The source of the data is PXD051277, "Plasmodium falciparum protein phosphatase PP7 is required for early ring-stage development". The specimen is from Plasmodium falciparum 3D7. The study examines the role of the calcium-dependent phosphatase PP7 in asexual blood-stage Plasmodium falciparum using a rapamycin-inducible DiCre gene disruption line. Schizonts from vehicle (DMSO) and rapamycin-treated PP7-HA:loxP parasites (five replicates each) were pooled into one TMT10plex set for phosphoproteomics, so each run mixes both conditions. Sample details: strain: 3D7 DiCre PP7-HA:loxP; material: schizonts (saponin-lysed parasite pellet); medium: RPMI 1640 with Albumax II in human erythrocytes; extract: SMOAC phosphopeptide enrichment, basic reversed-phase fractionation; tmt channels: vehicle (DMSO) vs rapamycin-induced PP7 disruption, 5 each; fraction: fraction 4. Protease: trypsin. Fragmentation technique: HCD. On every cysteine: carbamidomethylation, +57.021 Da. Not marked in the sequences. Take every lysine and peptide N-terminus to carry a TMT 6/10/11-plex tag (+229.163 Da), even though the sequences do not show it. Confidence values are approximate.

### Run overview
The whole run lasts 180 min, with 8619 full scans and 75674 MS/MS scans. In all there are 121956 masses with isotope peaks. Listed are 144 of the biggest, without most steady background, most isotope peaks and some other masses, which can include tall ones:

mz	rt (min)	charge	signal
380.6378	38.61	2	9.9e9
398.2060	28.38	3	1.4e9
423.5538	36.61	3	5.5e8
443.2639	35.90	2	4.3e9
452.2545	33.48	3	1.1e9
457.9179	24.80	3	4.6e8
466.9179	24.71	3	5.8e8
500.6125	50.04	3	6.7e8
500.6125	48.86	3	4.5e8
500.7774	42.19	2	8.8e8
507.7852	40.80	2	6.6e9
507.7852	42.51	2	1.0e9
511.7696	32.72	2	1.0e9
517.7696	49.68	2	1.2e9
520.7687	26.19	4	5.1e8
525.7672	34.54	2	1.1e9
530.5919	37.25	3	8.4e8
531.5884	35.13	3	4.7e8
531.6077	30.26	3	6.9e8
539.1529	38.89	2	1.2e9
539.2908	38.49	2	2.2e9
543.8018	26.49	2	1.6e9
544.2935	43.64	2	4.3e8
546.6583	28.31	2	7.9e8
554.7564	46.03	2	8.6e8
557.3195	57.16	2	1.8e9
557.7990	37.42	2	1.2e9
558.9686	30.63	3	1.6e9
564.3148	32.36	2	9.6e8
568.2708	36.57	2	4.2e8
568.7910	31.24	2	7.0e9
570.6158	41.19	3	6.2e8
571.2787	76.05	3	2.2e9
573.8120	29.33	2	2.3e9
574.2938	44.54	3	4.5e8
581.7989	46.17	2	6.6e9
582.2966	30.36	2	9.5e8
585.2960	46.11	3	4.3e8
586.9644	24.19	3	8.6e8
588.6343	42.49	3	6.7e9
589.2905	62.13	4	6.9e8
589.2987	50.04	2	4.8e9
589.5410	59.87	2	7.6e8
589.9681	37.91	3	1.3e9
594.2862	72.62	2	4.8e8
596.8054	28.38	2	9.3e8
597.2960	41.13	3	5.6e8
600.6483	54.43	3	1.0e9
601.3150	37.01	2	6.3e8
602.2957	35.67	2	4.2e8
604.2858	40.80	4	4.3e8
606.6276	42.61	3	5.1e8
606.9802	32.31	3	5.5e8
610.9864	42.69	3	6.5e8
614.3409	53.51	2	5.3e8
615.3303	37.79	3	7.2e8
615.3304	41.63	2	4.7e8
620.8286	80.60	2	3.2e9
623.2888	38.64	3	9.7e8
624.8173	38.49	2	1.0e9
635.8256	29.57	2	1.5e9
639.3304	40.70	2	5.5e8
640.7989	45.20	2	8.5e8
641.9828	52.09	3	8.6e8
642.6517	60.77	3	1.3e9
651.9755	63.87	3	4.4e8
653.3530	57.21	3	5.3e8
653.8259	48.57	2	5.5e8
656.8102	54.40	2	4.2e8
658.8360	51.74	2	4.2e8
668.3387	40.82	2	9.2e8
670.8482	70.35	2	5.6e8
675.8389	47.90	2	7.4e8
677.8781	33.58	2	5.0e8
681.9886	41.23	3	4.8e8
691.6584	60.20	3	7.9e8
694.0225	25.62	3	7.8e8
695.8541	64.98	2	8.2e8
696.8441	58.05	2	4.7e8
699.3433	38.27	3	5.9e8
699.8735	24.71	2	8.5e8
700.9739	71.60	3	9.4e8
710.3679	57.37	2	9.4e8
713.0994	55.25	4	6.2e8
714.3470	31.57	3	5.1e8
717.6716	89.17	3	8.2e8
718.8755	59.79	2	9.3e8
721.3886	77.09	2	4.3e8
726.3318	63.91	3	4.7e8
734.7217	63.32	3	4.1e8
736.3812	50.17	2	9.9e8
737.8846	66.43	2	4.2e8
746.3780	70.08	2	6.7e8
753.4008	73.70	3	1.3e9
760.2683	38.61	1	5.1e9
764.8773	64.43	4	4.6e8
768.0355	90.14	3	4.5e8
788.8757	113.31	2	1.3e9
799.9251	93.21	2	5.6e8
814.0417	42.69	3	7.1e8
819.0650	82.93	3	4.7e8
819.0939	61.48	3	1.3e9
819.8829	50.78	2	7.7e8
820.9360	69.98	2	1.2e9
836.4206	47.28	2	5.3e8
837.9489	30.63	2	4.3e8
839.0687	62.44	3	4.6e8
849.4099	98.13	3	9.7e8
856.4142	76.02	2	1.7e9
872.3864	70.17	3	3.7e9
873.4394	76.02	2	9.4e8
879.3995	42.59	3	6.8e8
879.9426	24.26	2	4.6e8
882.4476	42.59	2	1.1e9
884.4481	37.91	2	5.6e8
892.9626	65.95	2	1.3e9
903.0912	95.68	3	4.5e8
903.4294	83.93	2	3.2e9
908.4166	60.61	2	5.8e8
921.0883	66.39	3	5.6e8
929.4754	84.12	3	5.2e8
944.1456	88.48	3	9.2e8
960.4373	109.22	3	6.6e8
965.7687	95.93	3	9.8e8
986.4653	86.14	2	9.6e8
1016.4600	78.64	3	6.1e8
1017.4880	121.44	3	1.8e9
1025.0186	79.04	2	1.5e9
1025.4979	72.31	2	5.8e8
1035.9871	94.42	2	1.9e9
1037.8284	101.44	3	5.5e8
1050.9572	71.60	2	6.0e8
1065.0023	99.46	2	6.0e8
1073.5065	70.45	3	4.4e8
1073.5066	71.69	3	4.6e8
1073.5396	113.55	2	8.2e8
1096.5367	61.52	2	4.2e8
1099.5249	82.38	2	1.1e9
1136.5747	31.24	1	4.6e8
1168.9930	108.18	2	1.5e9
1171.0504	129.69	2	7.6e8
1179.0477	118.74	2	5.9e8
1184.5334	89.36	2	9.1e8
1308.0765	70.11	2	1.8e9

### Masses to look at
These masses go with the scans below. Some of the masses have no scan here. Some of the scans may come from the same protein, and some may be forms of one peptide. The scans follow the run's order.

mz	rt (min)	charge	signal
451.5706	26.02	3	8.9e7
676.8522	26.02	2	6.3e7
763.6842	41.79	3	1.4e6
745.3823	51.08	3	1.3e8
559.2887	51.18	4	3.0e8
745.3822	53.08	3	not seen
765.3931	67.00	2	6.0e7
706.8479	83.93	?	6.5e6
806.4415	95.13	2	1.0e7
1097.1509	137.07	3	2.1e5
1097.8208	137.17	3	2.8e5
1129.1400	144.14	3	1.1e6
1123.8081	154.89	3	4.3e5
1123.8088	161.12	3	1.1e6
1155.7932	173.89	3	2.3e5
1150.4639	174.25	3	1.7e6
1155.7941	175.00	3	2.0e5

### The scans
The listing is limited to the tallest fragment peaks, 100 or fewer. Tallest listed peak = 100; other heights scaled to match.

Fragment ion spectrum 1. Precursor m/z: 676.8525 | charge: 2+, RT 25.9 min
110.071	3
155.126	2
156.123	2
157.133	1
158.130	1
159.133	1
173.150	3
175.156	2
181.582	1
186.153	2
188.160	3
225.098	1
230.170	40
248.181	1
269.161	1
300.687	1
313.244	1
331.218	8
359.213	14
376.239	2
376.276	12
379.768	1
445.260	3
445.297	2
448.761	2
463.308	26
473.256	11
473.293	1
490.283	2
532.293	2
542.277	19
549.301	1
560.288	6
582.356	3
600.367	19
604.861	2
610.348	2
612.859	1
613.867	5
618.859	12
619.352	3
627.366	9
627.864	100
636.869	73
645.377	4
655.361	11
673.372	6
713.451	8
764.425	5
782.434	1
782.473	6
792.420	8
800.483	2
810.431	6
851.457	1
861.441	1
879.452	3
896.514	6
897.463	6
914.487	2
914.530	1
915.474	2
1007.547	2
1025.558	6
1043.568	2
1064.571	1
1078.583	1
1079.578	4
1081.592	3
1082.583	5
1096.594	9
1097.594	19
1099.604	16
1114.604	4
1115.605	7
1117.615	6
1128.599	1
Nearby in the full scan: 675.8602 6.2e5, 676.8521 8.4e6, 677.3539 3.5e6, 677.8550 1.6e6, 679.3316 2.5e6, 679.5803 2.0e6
Top hit: ENS(+79.97)LHSK
Estimated probability: 0.99
From: Autophagy-related protein 23, putative (PF3D7_1126700, Q8II97)
Fragment matches:
H immonium: 110.071
internal-HS: 225.098
intact tag: 230.170
a1: 331.218
b1: 359.213
y1: 376.276
a2: 445.260
y2-H2O: 445.297
y6-H3PO4++: 448.761
y2: 463.308
b2: 473.256
b3-H3PO4: 542.277
y3-H2O: 582.356
y3: 600.367
precursor-H3PO4++: 627.864
b4-H3PO4: 655.361
y4: 713.451
y5-H3PO4: 782.473
b5-H3PO4: 792.420
b6-H3PO4: 879.452
y6-H3PO4: 896.514

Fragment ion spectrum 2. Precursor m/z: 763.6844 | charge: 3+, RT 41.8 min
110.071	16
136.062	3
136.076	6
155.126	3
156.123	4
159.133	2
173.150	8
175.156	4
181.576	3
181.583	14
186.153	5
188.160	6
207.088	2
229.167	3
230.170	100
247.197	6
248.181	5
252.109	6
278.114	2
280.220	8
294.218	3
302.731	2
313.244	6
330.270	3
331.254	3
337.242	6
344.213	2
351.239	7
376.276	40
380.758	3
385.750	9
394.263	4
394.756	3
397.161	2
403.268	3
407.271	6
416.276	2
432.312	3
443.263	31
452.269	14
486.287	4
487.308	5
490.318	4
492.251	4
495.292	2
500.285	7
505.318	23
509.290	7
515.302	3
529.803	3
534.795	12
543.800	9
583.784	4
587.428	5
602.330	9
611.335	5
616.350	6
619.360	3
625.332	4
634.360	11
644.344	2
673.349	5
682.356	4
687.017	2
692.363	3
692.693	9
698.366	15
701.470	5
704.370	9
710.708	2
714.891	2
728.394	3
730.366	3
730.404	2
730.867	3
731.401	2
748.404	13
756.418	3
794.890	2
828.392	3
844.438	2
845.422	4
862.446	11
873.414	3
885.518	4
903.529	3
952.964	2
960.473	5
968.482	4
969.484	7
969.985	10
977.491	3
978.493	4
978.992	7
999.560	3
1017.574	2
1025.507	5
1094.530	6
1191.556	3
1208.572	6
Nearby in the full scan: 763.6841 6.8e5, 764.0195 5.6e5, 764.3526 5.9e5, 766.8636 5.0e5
Top hit: KNS(+79.97)DNS(+79.97)YNNEEK
Estimated probability: 0.99
From: Autophagy-related protein 23, putative (PF3D7_1126700, Q8II97)
Fragment matches:
Y immonium: 136.076
intact tag: 230.170
b1++: 294.218
b2++: 351.239
y1: 376.276
b3-H3PO4++: 385.750
b4-H3PO4++: 443.263
y2-H2O: 487.308
b4++: 492.251
b5-H3PO4++: 500.285
y2: 505.318
b6-H3PO4++: 583.784
b1: 587.428
y3-H2O: 616.350
y3: 634.360
b2: 701.470
y4: 748.404
y5-H2O: 844.438
y5-NH3: 845.422
y5: 862.446
b4-H3PO4: 885.518
b5-H3PO4: 999.560
y6: 1025.507
y7-H3PO4: 1094.530
y8-H3PO4: 1208.572

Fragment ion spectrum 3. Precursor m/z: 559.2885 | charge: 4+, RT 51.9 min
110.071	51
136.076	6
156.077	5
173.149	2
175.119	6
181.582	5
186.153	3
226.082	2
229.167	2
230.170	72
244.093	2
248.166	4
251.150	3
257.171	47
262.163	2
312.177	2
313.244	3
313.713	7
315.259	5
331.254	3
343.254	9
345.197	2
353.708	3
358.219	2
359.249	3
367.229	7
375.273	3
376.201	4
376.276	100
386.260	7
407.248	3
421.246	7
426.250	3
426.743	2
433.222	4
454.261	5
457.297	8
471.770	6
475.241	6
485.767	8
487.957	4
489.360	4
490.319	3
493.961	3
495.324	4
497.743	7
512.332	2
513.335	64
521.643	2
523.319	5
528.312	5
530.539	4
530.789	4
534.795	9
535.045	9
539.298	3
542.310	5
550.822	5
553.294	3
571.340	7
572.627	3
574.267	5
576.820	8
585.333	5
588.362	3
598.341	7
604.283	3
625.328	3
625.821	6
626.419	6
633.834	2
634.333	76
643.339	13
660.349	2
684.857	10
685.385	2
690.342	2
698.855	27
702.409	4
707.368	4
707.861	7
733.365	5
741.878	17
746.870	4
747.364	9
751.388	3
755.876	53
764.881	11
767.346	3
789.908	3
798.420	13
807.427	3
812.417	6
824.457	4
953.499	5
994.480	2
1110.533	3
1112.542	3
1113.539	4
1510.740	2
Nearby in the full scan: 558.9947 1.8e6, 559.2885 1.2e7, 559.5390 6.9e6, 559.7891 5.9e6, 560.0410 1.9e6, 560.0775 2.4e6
Top hit: LNNNRELS(+79.97)DENLHK
Estimated probability: 0.99
From: Autophagy-related protein 23, putative (PF3D7_1126700, Q8II97)
Fragment matches:
H immonium: 110.071
internal-EN-H2O: 226.082
intact tag: 230.170
internal-EN: 244.093
internal-LH: 251.150
y2++: 257.171
y3++: 313.713
a1: 315.259
b1: 343.254
y1-NH3: 359.249
y1: 376.276
b5++: 421.246
y5-H2O++: 426.250
y5-NH3++: 426.743
b2: 457.297
b6++: 485.767
y2-H2O: 495.324
y2: 513.335
precursor-H3PO4++++: 534.795
precursor-H3PO4++++ isotope: 535.045
b7++: 542.310
b3: 571.340
b8-H3PO4++: 576.820
y3: 626.419
b9-H3PO4++: 634.333
b4: 685.385
b10-H3PO4++: 698.855
b11-H3PO4++: 755.876
b12-H3PO4++: 812.417
b5-NH3: 824.457
b6-NH3: 953.499
b11-H3PO4: 1510.740

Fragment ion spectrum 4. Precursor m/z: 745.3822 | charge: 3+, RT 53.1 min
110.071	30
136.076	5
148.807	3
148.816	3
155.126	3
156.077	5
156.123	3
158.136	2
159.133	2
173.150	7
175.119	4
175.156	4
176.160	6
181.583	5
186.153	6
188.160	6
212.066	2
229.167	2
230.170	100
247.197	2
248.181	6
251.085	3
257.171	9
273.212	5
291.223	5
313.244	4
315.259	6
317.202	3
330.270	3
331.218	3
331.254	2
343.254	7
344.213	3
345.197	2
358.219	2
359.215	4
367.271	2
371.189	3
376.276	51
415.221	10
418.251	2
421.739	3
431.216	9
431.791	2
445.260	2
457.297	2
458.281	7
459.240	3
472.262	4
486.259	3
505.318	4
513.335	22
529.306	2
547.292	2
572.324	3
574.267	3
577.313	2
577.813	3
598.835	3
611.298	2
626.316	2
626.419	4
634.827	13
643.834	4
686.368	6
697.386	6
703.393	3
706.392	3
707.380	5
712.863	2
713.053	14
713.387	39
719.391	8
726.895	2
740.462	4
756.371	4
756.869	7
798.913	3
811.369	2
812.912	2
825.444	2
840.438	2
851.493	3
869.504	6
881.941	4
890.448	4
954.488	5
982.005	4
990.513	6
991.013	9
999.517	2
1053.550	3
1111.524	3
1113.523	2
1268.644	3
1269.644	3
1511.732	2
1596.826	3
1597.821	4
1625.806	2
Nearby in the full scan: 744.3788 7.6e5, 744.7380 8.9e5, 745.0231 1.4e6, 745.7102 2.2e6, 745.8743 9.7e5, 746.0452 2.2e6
The same neutral mass as scan 3, in a different charge state. Shared peaks include scan 3's b1, b2, y1, y2, y2++ and y3.
Top hit: LNNNRELS(+79.97)DENLHK
Estimated probability: 0.99
From: Autophagy-related protein 23, putative (PF3D7_1126700, Q8II97)
Fragment matches:
H immonium: 110.071
intact tag: 230.170
y2++: 257.171
a1: 315.259
b1: 343.254
y1: 376.276
b2: 457.297
y2: 513.335
y3: 626.419
y4: 740.462
y12-H3PO4++: 840.438
y5-H2O: 851.493
y5: 869.504
y7-H3PO4: 1053.550

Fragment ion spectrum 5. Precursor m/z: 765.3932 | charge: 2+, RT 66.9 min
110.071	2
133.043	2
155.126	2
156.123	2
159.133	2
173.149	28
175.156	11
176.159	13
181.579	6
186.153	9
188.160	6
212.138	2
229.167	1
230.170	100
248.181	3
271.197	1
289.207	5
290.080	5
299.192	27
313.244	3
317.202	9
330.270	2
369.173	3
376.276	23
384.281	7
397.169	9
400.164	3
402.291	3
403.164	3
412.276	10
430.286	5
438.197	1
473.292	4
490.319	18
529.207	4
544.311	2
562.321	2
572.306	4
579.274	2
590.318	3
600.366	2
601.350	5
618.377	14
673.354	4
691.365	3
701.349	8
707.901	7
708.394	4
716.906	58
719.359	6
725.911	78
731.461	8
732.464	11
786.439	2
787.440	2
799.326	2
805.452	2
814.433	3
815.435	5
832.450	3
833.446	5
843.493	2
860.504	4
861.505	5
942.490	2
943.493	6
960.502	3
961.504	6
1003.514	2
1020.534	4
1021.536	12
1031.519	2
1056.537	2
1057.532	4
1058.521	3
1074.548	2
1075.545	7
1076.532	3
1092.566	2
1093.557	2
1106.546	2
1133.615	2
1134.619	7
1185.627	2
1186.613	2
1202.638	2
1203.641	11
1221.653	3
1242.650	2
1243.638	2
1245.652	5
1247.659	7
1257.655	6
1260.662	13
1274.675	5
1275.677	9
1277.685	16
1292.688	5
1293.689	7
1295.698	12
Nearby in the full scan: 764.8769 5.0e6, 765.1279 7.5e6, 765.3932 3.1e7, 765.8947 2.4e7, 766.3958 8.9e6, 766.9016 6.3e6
Top hit: S(+79.97)ICELQNK
Estimated probability: 0.99
From: Autophagy-related protein 23, putative (PF3D7_1126700, Q8II97)
Fragment matches:
C(cam) immonium: 133.043
intact tag: 230.170
a1: 369.173
y1: 376.276
b1: 397.169
b2-H3PO4: 412.276
y2-NH3: 473.292
y2: 490.319
b3-H3PO4: 572.306
y3-H2O: 600.366
y3-NH3: 601.350
y3: 618.377
b4-H3PO4: 701.349
y4: 731.461
b4: 799.326
b5-H3PO4: 814.433
y5: 860.504
b6-H3PO4: 942.490
y6-NH3: 1003.514
y6: 1020.534
b7-H3PO4: 1056.537
y7: 1133.615

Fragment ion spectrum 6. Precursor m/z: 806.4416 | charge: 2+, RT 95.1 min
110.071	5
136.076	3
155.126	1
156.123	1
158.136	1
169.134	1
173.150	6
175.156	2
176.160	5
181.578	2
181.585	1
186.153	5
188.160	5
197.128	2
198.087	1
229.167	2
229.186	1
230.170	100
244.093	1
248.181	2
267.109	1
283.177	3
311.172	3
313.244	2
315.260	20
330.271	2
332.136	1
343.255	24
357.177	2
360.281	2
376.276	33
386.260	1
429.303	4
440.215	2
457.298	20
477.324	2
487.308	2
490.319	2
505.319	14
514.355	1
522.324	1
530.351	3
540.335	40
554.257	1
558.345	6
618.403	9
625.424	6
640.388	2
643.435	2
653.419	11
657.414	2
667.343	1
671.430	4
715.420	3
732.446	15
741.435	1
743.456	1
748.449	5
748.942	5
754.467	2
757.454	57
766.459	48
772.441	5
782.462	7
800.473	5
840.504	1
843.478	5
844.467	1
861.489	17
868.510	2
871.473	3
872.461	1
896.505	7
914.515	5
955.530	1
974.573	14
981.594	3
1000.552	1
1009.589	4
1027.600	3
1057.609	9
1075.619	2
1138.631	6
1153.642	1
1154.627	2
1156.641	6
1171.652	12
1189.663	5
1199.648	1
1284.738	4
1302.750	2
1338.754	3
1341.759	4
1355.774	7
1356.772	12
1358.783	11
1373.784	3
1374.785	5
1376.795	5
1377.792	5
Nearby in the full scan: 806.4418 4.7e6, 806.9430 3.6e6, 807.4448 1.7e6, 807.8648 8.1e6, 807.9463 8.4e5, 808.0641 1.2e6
Top hit: INT(+79.97)IENLEK
Estimated probability: 0.99
From: Autophagy-related protein 23, putative (PF3D7_1126700, Q8II97)
Fragment matches:
intact tag: 230.170
internal-EN: 244.093
a1: 315.260
b1: 343.255
internal-IEN: 357.177
y1: 376.276
a2: 429.303
b2: 457.298
y2-H2O: 487.308
y2: 505.319
b3-H3PO4: 540.335
y3: 618.403
b4-H3PO4: 653.419
y4-NH3: 715.420
y4: 732.446
precursor-H3PO4++: 757.454
b5-H3PO4: 782.462
y5-H2O: 843.478
y5-NH3: 844.467
y5: 861.489
b6-H3PO4: 896.505
y6: 974.573
b7-H3PO4: 1009.589
y7-H3PO4: 1057.609
b8-H3PO4: 1138.631
y8-H3PO4: 1171.652

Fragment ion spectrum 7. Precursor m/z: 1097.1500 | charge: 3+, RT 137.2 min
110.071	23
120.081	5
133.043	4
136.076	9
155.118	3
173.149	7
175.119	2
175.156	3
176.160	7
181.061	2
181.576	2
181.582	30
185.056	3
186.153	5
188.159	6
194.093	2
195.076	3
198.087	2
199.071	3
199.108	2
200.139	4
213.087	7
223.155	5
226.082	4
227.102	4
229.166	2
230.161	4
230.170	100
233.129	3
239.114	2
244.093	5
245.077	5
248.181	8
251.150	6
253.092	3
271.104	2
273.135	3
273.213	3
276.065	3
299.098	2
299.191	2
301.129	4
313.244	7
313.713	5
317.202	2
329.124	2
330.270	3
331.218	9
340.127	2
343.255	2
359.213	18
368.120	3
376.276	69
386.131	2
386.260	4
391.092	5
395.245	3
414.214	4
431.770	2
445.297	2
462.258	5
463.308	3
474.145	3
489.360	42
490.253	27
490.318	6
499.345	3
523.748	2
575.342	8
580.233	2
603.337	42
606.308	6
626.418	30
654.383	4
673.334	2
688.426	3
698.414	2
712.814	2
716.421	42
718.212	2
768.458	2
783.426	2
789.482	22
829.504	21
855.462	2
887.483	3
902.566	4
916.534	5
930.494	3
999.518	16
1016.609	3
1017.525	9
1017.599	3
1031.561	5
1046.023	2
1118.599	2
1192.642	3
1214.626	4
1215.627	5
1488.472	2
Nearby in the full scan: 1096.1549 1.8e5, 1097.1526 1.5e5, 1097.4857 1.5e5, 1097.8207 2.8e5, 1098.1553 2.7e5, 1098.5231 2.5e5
Top hit: EMLLLSDSNSS(+79.97)S(+79.97)TCDDENIYHLK
Estimated probability: 0.20
Other contenders: EMLLLSDSNS(+79.97)S(+79.97)STCDDENIYHLK 0.20; EMLLLSDSNS(+79.97)SS(+79.97)TCDDENIYHLK 0.15; EMLLLSDSNSS(+79.97)ST(+79.97)CDDENIYHLK 0.10
The fragments leave the site open.
From: Autophagy-related protein 23, putative (PF3D7_1126700, Q8II97), if the peptide is right
Fragment matches, assuming the first:
H immonium: 110.071
C(cam) immonium: 133.043
Y immonium: 136.076
internal-HL-CO: 223.155
internal-EN-H2O: 226.082
intact tag: 230.170
internal-EN: 244.093
internal-DE: 245.077
internal-HL: 251.150
internal-YH-CO: 273.135
internal-CD: 276.065
internal-YH: 301.129
y3++: 313.713
a1: 331.218
b1: 359.213
y1: 376.276
internal-CDD: 391.092
y4++: 395.245
internal-IYH: 414.214
a2: 462.258
internal-DDEN: 474.145
y2: 489.360
b2: 490.253
a3: 575.342
b3: 603.337
y3: 626.418
a4: 688.426
b4-H2O: 698.414
b4: 716.421
y4: 789.482
b5: 829.504
y5: 902.566
b6: 916.534
y6: 1016.609
b7: 1031.561
b8: 1118.599
b9-H2O: 1214.626
b9-H2O isotope: 1215.627

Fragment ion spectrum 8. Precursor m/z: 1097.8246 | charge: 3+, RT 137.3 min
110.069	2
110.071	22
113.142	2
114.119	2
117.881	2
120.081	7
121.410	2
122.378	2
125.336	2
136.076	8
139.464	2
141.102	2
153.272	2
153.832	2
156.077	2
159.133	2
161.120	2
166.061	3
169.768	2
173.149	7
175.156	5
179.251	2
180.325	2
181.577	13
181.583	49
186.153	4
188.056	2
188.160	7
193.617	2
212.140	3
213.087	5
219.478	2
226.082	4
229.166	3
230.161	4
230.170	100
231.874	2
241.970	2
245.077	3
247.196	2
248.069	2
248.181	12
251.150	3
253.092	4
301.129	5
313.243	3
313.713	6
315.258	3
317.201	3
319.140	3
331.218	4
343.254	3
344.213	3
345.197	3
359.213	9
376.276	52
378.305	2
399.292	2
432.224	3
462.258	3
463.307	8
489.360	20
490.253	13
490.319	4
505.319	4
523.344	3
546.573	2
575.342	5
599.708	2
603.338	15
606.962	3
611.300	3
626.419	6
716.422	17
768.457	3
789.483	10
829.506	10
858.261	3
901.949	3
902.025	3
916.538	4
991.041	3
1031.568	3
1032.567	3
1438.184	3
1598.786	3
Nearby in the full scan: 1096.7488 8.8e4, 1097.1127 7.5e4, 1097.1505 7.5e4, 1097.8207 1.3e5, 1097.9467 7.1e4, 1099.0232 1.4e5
Top hit: EMLLLSDS(+79.97)NS(+79.97)SSTCDDENIYHLK picked at isotope +2
Estimated probability: 0.15
Other contenders: EMLLLSDS(+79.97)NSS(+79.97)STCDDENIYHLK picked at isotope +2 0.15; EMLLLSDS(+79.97)NSSS(+79.97)TCDDENIYHLK picked at isotope +2 0.15; EMLLLSDS(+79.97)NSSST(+79.97)CDDENIYHLK picked at isotope +2 0.10
The fragments leave the site open.
From: Autophagy-related protein 23, putative (PF3D7_1126700, Q8II97), if the peptide is right
Fragment matches, assuming the first:
H immonium: 110.071
Y immonium: 136.076
intact tag: 230.170
y3++: 313.713
a1: 331.218
b1: 359.213
y1: 376.276
a2: 462.258
y2: 489.360
b2: 490.253
a3: 575.342
b3: 603.338
y3: 626.419
b4: 716.422
y4: 789.483
b5: 829.506
b6: 916.538
b7: 1031.568
b7 isotope: 1032.567

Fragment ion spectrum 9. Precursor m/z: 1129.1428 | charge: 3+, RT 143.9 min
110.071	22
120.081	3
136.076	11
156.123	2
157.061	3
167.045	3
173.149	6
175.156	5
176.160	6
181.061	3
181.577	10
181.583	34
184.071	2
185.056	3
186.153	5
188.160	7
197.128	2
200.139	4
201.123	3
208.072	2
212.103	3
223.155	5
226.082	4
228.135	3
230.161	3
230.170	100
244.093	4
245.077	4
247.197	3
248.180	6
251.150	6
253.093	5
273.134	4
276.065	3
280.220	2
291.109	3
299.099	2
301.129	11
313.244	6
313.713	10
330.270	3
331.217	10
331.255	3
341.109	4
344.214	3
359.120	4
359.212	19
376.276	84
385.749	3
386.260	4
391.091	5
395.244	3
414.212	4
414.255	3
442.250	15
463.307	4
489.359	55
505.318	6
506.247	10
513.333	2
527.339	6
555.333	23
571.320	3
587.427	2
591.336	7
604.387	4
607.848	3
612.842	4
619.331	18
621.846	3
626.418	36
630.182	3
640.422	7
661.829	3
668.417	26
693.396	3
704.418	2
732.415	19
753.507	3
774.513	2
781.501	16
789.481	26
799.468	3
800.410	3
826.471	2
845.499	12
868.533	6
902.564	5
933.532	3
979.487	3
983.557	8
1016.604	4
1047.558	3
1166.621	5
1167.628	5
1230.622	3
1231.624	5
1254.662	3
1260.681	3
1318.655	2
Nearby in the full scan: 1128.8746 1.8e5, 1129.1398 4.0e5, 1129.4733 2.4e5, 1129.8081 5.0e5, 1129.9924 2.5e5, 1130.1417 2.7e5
Top hit: EM(+15.99)LLLSDS(+79.97)NS(+79.97)S(+79.97)STCDDENIYHLK
Estimated probability: 0.15
Other contenders: EM(+15.99)LLLSDS(+79.97)NSS(+79.97)S(+79.97)TCDDENIYHLK 0.15; EM(+15.99)LLLSDS(+79.97)NS(+79.97)SS(+79.97)TCDDENIYHLK 0.15; EM(+15.99)LLLSDS(+79.97)NS(+79.97)SST(+79.97)CDDENIYHLK 0.10
The fragments leave the site open.
From: Autophagy-related protein 23, putative (PF3D7_1126700, Q8II97), if the peptide is right
Fragment matches, assuming the first:
H immonium: 110.071
Y immonium: 136.076
internal-NI-CO: 200.139
internal-LS: 201.123
internal-HL-CO: 223.155
internal-EN-H2O: 226.082
internal-NI: 228.135
intact tag: 230.170
internal-EN: 244.093
internal-DE: 245.077
internal-HL: 251.150
internal-YH-CO: 273.134
internal-CD: 276.065
internal-YH: 301.129
y3++: 313.713
a1: 331.217
internal-DEN-H2O: 341.109
internal-DEN: 359.120
b1: 359.212
y1: 376.276
internal-CDD: 391.091
y4++: 395.244
internal-IYH: 414.212
b2-CH4SO: 442.250
y2: 489.359
b2: 506.247
b3-CH4SO: 555.333
a3: 591.336
b3: 619.331
y3: 626.418
b4-CH4SO: 668.417
a4: 704.418
b4: 732.415
b5-CH4SO: 781.501
y4: 789.481
b5: 845.499
b6-CH4SO: 868.533
y5: 902.564
b7-CH4SO: 983.557
y6: 1016.604
b7: 1047.558
b9-H3PO4: 1230.622
y8: 1260.681

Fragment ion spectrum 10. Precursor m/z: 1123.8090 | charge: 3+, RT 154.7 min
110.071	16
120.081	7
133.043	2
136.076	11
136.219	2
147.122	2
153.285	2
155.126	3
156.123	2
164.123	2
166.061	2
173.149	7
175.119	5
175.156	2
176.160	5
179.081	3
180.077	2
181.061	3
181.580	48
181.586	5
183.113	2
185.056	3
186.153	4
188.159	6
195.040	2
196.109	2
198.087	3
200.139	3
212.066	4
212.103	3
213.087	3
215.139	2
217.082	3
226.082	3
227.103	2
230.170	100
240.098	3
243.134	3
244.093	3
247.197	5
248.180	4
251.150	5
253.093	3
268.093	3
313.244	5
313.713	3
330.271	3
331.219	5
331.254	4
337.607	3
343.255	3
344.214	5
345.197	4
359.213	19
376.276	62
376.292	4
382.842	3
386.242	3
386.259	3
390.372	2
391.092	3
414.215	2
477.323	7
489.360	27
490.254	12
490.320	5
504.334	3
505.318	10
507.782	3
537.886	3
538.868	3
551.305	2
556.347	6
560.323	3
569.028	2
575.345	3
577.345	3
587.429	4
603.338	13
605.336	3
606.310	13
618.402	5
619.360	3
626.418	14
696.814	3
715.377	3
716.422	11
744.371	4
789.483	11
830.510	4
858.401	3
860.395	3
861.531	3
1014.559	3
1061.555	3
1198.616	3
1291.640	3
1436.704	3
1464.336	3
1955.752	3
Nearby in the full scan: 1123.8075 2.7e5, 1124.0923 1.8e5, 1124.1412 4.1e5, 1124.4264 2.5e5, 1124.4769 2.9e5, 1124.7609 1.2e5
Top hit: EMLLLS(+79.97)DS(+79.97)NS(+79.97)SSTCDDENIYHLK
Estimated probability: 0.10
Other contenders: EMLLLS(+79.97)DS(+79.97)NSS(+79.97)STCDDENIYHLK 0.10; EMLLLS(+79.97)DS(+79.97)NSSS(+79.97)TCDDENIYHLK 0.10; EMLLLS(+79.97)DSNS(+79.97)S(+79.97)STCDDENIYHLK 0.10
The fragments leave the site open.
From: Autophagy-related protein 23, putative (PF3D7_1126700, Q8II97), if the peptide is right
Fragment matches, assuming the first:
H immonium: 110.071
C(cam) immonium: 133.043
Y immonium: 136.076
intact tag: 230.170
y3++: 313.713
a1: 331.219
b1: 359.213
y1: 376.276
internal-CDD: 391.092
internal-IYH: 414.215
y2: 489.360
b2: 490.254
a3: 575.345
b3: 603.338
y3: 626.418
b4: 716.422
y4: 789.483

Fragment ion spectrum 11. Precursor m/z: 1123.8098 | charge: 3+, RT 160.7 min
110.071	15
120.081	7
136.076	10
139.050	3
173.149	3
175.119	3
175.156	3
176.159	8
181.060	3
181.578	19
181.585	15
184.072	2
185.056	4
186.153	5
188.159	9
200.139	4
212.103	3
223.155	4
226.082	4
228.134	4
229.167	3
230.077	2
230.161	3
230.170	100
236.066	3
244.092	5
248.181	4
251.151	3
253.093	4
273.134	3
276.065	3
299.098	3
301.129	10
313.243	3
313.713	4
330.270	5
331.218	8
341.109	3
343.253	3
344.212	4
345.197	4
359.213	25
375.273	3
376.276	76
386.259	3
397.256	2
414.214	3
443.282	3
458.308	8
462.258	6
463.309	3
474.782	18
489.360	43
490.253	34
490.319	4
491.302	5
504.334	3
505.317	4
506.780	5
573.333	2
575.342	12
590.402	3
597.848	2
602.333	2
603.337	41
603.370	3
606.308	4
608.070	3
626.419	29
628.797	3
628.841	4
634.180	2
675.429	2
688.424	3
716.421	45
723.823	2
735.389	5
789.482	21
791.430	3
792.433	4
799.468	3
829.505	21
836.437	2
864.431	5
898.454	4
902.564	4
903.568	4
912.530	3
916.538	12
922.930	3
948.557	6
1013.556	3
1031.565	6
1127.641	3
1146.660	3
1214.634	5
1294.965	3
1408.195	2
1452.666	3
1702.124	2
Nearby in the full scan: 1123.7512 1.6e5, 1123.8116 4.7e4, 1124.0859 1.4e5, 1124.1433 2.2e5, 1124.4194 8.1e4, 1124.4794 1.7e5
Top hit: EMLLLSDS(+79.97)NS(+79.97)S(+79.97)STCDDENIYHLK
Estimated probability: 0.20
Other contenders: EMLLLSDS(+79.97)NSS(+79.97)S(+79.97)TCDDENIYHLK 0.20; EMLLLSDS(+79.97)NS(+79.97)SS(+79.97)TCDDENIYHLK 0.15; EMLLLSDS(+79.97)NS(+79.97)SST(+79.97)CDDENIYHLK 0.10
The fragments leave the site open.
From: Autophagy-related protein 23, putative (PF3D7_1126700, Q8II97), if the peptide is right
Fragment matches, assuming the first:
H immonium: 110.071
Y immonium: 136.076
internal-NI-CO: 200.139
internal-HL-CO: 223.155
internal-EN-H2O: 226.082
internal-NI: 228.134
intact tag: 230.170
internal-EN: 244.092
internal-HL: 251.151
internal-YH-CO: 273.134
internal-CD: 276.065
internal-YH: 301.129
y3++: 313.713
a1: 331.218
b1: 359.213
y1: 376.276
internal-IYH: 414.214
a2: 462.258
y2: 489.360
b2: 490.253
y7++: 573.333
a3: 575.342
b3: 603.337
y3: 626.419
a4: 688.424
b4: 716.421
y4: 789.482
b5: 829.505
y5: 902.564
y5 isotope: 903.568
b6: 916.538
b7-H2O: 1013.556
b7: 1031.565
y7-H2O: 1127.641
b9-H3PO4: 1214.634

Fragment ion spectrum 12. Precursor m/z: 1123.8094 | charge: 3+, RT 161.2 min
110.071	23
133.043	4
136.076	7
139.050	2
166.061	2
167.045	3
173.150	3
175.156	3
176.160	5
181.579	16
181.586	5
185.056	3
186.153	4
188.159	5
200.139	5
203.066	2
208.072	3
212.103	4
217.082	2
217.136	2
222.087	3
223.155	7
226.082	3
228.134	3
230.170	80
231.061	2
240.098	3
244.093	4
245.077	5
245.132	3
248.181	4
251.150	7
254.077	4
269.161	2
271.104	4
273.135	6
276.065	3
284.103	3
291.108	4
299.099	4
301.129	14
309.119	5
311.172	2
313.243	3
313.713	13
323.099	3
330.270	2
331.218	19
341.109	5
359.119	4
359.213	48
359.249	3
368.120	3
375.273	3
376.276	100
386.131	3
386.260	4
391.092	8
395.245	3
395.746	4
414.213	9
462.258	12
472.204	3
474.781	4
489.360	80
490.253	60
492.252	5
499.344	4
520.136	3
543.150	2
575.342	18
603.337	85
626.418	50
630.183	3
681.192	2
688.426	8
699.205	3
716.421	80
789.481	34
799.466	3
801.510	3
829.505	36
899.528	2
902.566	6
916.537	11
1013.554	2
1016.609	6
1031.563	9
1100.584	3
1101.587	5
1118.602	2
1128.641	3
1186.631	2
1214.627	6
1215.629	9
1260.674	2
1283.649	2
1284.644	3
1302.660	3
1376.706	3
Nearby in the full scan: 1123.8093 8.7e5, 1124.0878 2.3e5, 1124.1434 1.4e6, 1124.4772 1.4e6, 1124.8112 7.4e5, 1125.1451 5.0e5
Top hit: EMLLLSDSNS(+79.97)S(+79.97)S(+79.97)TCDDENIYHLK
Estimated probability: 0.20
Other contenders: EMLLLSDSNS(+79.97)S(+79.97)ST(+79.97)CDDENIYHLK 0.15; EMLLLSDSNSS(+79.97)S(+79.97)T(+79.97)CDDENIYHLK 0.10; EMLLLSDSNS(+79.97)SS(+79.97)T(+79.97)CDDENIYHLK 0.10
The fragments leave the site open.
From: Autophagy-related protein 23, putative (PF3D7_1126700, Q8II97), if the peptide is right
Fragment matches, assuming the first:
H immonium: 110.071
C(cam) immonium: 133.043
Y immonium: 136.076
internal-SD-H2O: 185.056
internal-NI-CO: 200.139
internal-SD: 203.066
internal-DE-CO: 217.082
internal-ML-CO: 217.136
internal-HL-CO: 223.155
internal-EN-H2O: 226.082
internal-NI: 228.134
intact tag: 230.170
internal-DD: 231.061
internal-EN: 244.093
internal-DE: 245.077
internal-ML: 245.132
internal-HL: 251.150
internal-YH-CO: 273.135
internal-CD: 276.065
internal-YH: 301.129
y3++: 313.713
a1: 331.218
internal-DEN-H2O: 341.109
internal-DEN: 359.119
b1: 359.213
y1-NH3: 359.249
y1: 376.276
internal-CDD: 391.092
y4++: 395.245
internal-IYH: 414.213
a2: 462.258
internal-DENI: 472.204
y2: 489.360
b2: 490.253
internal-CDDE: 520.136
a3: 575.342
b3: 603.337
y3: 626.418
a4: 688.426
b4: 716.421
y4: 789.481
a5: 801.510
b5: 829.505
y5: 902.566
b6: 916.537
b7-H2O: 1013.554
y6: 1016.609
b7: 1031.563
b8-H2O: 1100.584
b8: 1118.602
b9-H2O: 1214.627
b9-H2O isotope: 1215.629
y8: 1260.674

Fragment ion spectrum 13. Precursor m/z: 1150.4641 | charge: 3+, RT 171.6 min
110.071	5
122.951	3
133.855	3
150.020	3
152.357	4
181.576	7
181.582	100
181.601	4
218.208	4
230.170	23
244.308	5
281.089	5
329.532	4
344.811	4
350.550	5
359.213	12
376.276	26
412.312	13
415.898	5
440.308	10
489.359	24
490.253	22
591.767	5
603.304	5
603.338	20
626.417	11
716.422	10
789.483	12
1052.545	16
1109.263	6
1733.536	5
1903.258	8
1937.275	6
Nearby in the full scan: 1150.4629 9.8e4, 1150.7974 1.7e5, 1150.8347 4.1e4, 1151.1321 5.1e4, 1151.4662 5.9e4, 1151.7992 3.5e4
Top hit: EMLLLS(+79.97)DS(+79.97)NS(+79.97)S(+79.97)STCDDENIYHLK
Estimated probability: 0.10
Other contenders: EMLLLS(+79.97)DS(+79.97)NSS(+79.97)S(+79.97)TCDDENIYHLK 0.10; EMLLLS(+79.97)DS(+79.97)NS(+79.97)SS(+79.97)TCDDENIYHLK 0.10; EMLLLS(+79.97)DSNS(+79.97)S(+79.97)S(+79.97)TCDDENIYHLK 0.10
The fragments leave the site open.
From: Autophagy-related protein 23, putative (PF3D7_1126700, Q8II97), if the peptide is right
Fragment matches, assuming the first:
H immonium: 110.071
intact tag: 230.170
b1: 359.213
y1: 376.276
y2: 489.359
b2: 490.253
b3: 603.338
y3: 626.417
b4: 716.422
y4: 789.483

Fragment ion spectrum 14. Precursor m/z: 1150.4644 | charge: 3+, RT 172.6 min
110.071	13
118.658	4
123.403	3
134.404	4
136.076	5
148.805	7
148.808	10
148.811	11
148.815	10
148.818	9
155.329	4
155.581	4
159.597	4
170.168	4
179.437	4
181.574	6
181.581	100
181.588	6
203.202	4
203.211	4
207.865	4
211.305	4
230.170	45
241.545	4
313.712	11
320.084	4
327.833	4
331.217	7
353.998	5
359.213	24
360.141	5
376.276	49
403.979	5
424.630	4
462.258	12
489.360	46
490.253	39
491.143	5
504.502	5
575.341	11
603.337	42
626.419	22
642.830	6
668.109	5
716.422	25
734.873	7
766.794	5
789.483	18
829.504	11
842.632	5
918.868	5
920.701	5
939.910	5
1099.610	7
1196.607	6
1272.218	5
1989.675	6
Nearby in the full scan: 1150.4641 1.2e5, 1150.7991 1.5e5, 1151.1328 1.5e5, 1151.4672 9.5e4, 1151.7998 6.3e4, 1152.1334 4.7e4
Top hit: EMLLLS(+79.97)DS(+79.97)NS(+79.97)S(+79.97)STCDDENIYHLK
Estimated probability: 0.10
Other contenders: EMLLLS(+79.97)DS(+79.97)NS(+79.97)SS(+79.97)TCDDENIYHLK 0.10; EMLLLS(+79.97)DS(+79.97)NSS(+79.97)S(+79.97)TCDDENIYHLK 0.10; EMLLLS(+79.97)DSNS(+79.97)S(+79.97)S(+79.97)TCDDENIYHLK 0.10
The fragments leave the site open.
From: Autophagy-related protein 23, putative (PF3D7_1126700, Q8II97), if the peptide is right
Fragment matches, assuming the first:
H immonium: 110.071
Y immonium: 136.076
intact tag: 230.170
y3++: 313.712
a1: 331.217
b1: 359.213
y1: 376.276
a2: 462.258
y2: 489.360
b2: 490.253
a3: 575.341
b3: 603.337
y3: 626.419
b4: 716.422
y4: 789.483
b5: 829.504

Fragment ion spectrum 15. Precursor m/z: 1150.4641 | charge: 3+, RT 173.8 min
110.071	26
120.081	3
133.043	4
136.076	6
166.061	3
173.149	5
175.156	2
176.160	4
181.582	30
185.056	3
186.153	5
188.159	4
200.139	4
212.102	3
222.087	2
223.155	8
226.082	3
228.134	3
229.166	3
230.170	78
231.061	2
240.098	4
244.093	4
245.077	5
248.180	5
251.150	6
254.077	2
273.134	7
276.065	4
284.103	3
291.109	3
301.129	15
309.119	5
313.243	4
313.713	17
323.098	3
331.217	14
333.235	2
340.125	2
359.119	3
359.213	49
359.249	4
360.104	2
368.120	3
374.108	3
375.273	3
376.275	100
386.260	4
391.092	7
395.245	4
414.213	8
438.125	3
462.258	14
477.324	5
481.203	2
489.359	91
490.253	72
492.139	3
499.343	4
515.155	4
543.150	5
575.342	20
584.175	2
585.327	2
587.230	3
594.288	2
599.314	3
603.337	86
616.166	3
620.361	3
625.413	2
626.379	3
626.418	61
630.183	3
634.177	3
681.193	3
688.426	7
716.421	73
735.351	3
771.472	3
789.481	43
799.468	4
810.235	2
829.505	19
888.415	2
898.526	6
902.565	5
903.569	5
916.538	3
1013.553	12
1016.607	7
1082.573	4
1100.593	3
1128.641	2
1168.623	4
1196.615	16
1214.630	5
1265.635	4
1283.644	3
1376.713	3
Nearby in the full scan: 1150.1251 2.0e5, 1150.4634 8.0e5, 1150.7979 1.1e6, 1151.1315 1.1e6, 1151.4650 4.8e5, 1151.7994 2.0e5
Top hit: EMLLLSDS(+79.97)NS(+79.97)S(+79.97)S(+79.97)TCDDENIYHLK
Estimated probability: 0.25
Other contenders: EMLLLSDS(+79.97)NS(+79.97)S(+79.97)ST(+79.97)CDDENIYHLK 0.20; EMLLLSDS(+79.97)NSS(+79.97)S(+79.97)T(+79.97)CDDENIYHLK 0.15; EMLLLSDS(+79.97)NS(+79.97)SS(+79.97)T(+79.97)CDDENIYHLK 0.15
The fragments leave the site open.
From: Autophagy-related protein 23, putative (PF3D7_1126700, Q8II97), if the peptide is right
Fragment matches, assuming the first:
H immonium: 110.071
C(cam) immonium: 133.043
Y immonium: 136.076
internal-NI-CO: 200.139
internal-HL-CO: 223.155
internal-EN-H2O: 226.082
internal-NI: 228.134
intact tag: 230.170
internal-DD: 231.061
internal-EN: 244.093
internal-DE: 245.077
internal-HL: 251.150
internal-YH-CO: 273.134
internal-CD: 276.065
internal-YH: 301.129
y3++: 313.713
a1: 331.217
internal-DEN: 359.119
b1: 359.213
y1-NH3: 359.249
internal-DDE: 360.104
y1: 376.275
internal-CDD: 391.092
y4++: 395.245
internal-IYH: 414.213
a2: 462.258
y2: 489.359
b2: 490.253
internal-TCDD: 492.139
a3: 575.342
b3-H2O: 585.327
b3: 603.337
y3: 626.418
a4: 688.426
b4: 716.421
y4-H2O: 771.472
y4: 789.481
b5: 829.505
b6-H2O: 898.526
y5: 902.565
y5 isotope: 903.569
b6: 916.538
b7-H2O: 1013.553
y6: 1016.607
b8-H3PO4: 1100.593
b9-H3PO4: 1214.630

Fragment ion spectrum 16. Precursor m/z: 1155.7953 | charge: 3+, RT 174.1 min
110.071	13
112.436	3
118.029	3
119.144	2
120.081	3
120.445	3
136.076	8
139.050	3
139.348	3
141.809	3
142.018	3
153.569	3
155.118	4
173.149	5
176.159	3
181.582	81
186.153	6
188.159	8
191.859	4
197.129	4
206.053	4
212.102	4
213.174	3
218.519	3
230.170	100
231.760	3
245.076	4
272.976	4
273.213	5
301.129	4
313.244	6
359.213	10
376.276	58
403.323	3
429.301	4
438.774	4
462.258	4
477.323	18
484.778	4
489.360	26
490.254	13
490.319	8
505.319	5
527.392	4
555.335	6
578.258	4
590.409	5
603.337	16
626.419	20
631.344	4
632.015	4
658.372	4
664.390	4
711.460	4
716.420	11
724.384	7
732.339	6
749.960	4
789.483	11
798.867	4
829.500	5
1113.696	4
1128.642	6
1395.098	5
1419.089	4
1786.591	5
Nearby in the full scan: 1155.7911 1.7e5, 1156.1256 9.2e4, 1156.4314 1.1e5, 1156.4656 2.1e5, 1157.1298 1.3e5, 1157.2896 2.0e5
Top hit: EM(+15.99)LLLS(+79.97)DS(+79.97)NS(+79.97)S(+79.97)STCDDENIYHLK
Estimated probability: 0.05
Other contenders: EM(+15.99)LLLS(+79.97)DS(+79.97)NS(+79.97)SS(+79.97)TCDDENIYHLK 0.05; EM(+15.99)LLLS(+79.97)DS(+79.97)NSS(+79.97)S(+79.97)TCDDENIYHLK 0.05; EM(+15.99)LLLS(+79.97)DSNS(+79.97)S(+79.97)S(+79.97)TCDDENIYHLK 0.05
The fragments leave the site open.
From: Autophagy-related protein 23, putative (PF3D7_1126700, Q8II97), if the peptide is right
Fragment matches, assuming the first:
H immonium: 110.071
Y immonium: 136.076
intact tag: 230.170
b1: 359.213
y1: 376.276
y2: 489.360
b3-CH4SO: 555.335
y3: 626.419
y4: 789.483

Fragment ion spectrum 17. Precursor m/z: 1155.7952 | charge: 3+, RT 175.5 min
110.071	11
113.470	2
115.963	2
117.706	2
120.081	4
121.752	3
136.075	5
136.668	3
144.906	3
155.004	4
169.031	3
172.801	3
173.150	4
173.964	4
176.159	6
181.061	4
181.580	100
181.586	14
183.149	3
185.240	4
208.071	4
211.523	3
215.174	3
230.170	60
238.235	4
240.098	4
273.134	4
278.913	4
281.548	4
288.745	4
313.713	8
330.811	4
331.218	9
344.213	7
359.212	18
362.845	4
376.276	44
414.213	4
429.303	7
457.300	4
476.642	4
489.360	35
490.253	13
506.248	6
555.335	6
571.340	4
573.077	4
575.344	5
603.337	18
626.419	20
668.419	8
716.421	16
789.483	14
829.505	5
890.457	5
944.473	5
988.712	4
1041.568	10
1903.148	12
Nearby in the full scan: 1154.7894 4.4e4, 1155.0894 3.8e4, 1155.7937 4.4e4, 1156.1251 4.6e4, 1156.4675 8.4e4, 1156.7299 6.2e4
Top hit: EM(+15.99)LLLS(+79.97)DS(+79.97)NS(+79.97)S(+79.97)STCDDENIYHLK
Estimated probability: 0.10
Other contenders: EM(+15.99)LLLS(+79.97)DS(+79.97)NS(+79.97)SS(+79.97)TCDDENIYHLK 0.10; EM(+15.99)LLLS(+79.97)DS(+79.97)NSS(+79.97)S(+79.97)TCDDENIYHLK 0.10; EM(+15.99)LLLS(+79.97)DSNS(+79.97)S(+79.97)S(+79.97)TCDDENIYHLK 0.10
The fragments leave the site open.
From: Autophagy-related protein 23, putative (PF3D7_1126700, Q8II97), if the peptide is right
Fragment matches, assuming the first:
H immonium: 110.071
Y immonium: 136.075
intact tag: 230.170
y3++: 313.713
a1: 331.218
b1: 359.212
y1: 376.276
internal-IYH: 414.213
y2: 489.360
b2: 506.248
b3-CH4SO: 555.335
y3: 626.419
b4-CH4SO: 668.419
y4: 789.483

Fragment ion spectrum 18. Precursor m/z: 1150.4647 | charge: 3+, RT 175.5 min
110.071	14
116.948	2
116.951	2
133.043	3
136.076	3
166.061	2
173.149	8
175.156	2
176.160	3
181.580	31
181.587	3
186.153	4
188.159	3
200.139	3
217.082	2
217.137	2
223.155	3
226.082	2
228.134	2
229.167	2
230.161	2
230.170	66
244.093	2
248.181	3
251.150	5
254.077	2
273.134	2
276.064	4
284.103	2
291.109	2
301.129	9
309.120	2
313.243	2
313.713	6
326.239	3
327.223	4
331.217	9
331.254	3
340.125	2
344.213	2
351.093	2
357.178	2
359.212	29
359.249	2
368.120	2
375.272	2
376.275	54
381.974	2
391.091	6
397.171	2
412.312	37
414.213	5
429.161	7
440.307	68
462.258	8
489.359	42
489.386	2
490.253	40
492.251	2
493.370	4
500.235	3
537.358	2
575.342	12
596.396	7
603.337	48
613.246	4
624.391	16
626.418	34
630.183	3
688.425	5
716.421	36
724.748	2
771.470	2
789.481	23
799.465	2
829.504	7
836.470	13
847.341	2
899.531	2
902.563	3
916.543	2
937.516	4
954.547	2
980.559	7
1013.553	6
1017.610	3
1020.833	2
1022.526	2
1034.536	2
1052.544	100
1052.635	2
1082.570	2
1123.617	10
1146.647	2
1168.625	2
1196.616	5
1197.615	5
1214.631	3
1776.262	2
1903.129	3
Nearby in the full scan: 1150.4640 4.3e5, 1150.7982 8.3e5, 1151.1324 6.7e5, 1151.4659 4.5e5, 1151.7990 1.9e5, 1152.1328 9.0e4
Top hit: EMLLLSDS(+79.97)NS(+79.97)S(+79.97)S(+79.97)TCDDENIYHLK
Estimated probability: 0.20
Other contenders: EMLLLSDS(+79.97)NS(+79.97)S(+79.97)ST(+79.97)CDDENIYHLK 0.15; EMLLLSDS(+79.97)NS(+79.97)SS(+79.97)T(+79.97)CDDENIYHLK 0.10; EMLLLSDS(+79.97)NSS(+79.97)S(+79.97)T(+79.97)CDDENIYHLK 0.10
The fragments leave the site open.
From: Autophagy-related protein 23, putative (PF3D7_1126700, Q8II97), if the peptide is right
Fragment matches, assuming the first:
H immonium: 110.071
C(cam) immonium: 133.043
Y immonium: 136.076
internal-NI-CO: 200.139
internal-HL-CO: 223.155
internal-EN-H2O: 226.082
internal-NI: 228.134
intact tag: 230.170
internal-EN: 244.093
internal-HL: 251.150
internal-YH-CO: 273.134
internal-CD: 276.064
internal-YH: 301.129
y3++: 313.713
a1: 331.217
internal-ENI: 357.178
b1: 359.212
y1-NH3: 359.249
y1: 376.275
internal-CDD: 391.091
internal-IYH: 414.213
a2: 462.258
y2: 489.359
b2: 490.253
a3: 575.342
b3: 603.337
y3: 626.418
a4: 688.425
b4: 716.421
y4-H2O: 771.470
y4: 789.481
b5: 829.504
y5: 902.563
b6: 916.543
b7-H2O: 1013.553
b9-H3PO4: 1214.631

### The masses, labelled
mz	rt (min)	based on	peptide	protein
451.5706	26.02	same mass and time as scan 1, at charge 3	ENS(+79.97)LHSK	Autophagy-related protein 23, putative (Q8II97)
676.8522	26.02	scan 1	ENS(+79.97)LHSK	Autophagy-related protein 23, putative (Q8II97)
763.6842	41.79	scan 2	KNS(+79.97)DNS(+79.97)YNNEEK	Autophagy-related protein 23, putative (Q8II97)
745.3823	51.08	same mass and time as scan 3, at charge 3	LNNNRELS(+79.97)DENLHK	Autophagy-related protein 23, putative (Q8II97)
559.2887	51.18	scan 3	LNNNRELS(+79.97)DENLHK	Autophagy-related protein 23, putative (Q8II97)
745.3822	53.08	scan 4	LNNNRELS(+79.97)DENLHK	Autophagy-related protein 23, putative (Q8II97)
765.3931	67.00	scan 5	S(+79.97)ICELQNK	Autophagy-related protein 23, putative (Q8II97)
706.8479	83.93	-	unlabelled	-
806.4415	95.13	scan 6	INT(+79.97)IENLEK	Autophagy-related protein 23, putative (Q8II97)
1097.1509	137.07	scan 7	EMLLLSDSNSS(+79.97)S(+79.97)TCDDENIYHLK (only a guess)	Autophagy-related protein 23, putative (Q8II97), if the peptide is right
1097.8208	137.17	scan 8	EMLLLSDS(+79.97)NS(+79.97)SSTCDDENIYHLK picked at isotope +2 (only a guess)	Autophagy-related protein 23, putative (Q8II97), if the peptide is right
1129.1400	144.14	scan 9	EM(+15.99)LLLSDS(+79.97)NS(+79.97)S(+79.97)STCDDENIYHLK (only a guess)	Autophagy-related protein 23, putative (Q8II97), if the peptide is right
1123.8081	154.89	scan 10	EMLLLS(+79.97)DS(+79.97)NS(+79.97)SSTCDDENIYHLK (only a guess)	Autophagy-related protein 23, putative (Q8II97), if the peptide is right
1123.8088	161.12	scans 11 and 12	EMLLLSDSNS(+79.97)S(+79.97)S(+79.97)TCDDENIYHLK (only a guess)	Autophagy-related protein 23, putative (Q8II97), if the peptide is right
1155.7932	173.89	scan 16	EM(+15.99)LLLS(+79.97)DS(+79.97)NS(+79.97)S(+79.97)STCDDENIYHLK (only a guess)	Autophagy-related protein 23, putative (Q8II97), if the peptide is right
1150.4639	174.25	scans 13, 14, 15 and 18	EMLLLSDS(+79.97)NS(+79.97)S(+79.97)S(+79.97)TCDDENIYHLK (only a guess)	Autophagy-related protein 23, putative (Q8II97), if the peptide is right
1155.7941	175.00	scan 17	EM(+15.99)LLLS(+79.97)DS(+79.97)NS(+79.97)S(+79.97)STCDDENIYHLK (only a guess)	Autophagy-related protein 23, putative (Q8II97), if the peptide is right

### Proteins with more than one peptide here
- Scans 1, 2, 3, 4, 5 and 6: 5 peptides of Autophagy-related protein 23, putative (PF3D7_1126700, Q8II97). These scans cover residues 4-11, 167-175, 664-675, 690-696 and 763-776 of its 926 residues. Scans 7, 8, 9, 10, 11, 12, 13, 14, 15, 16, 17 and 18 may belong here too.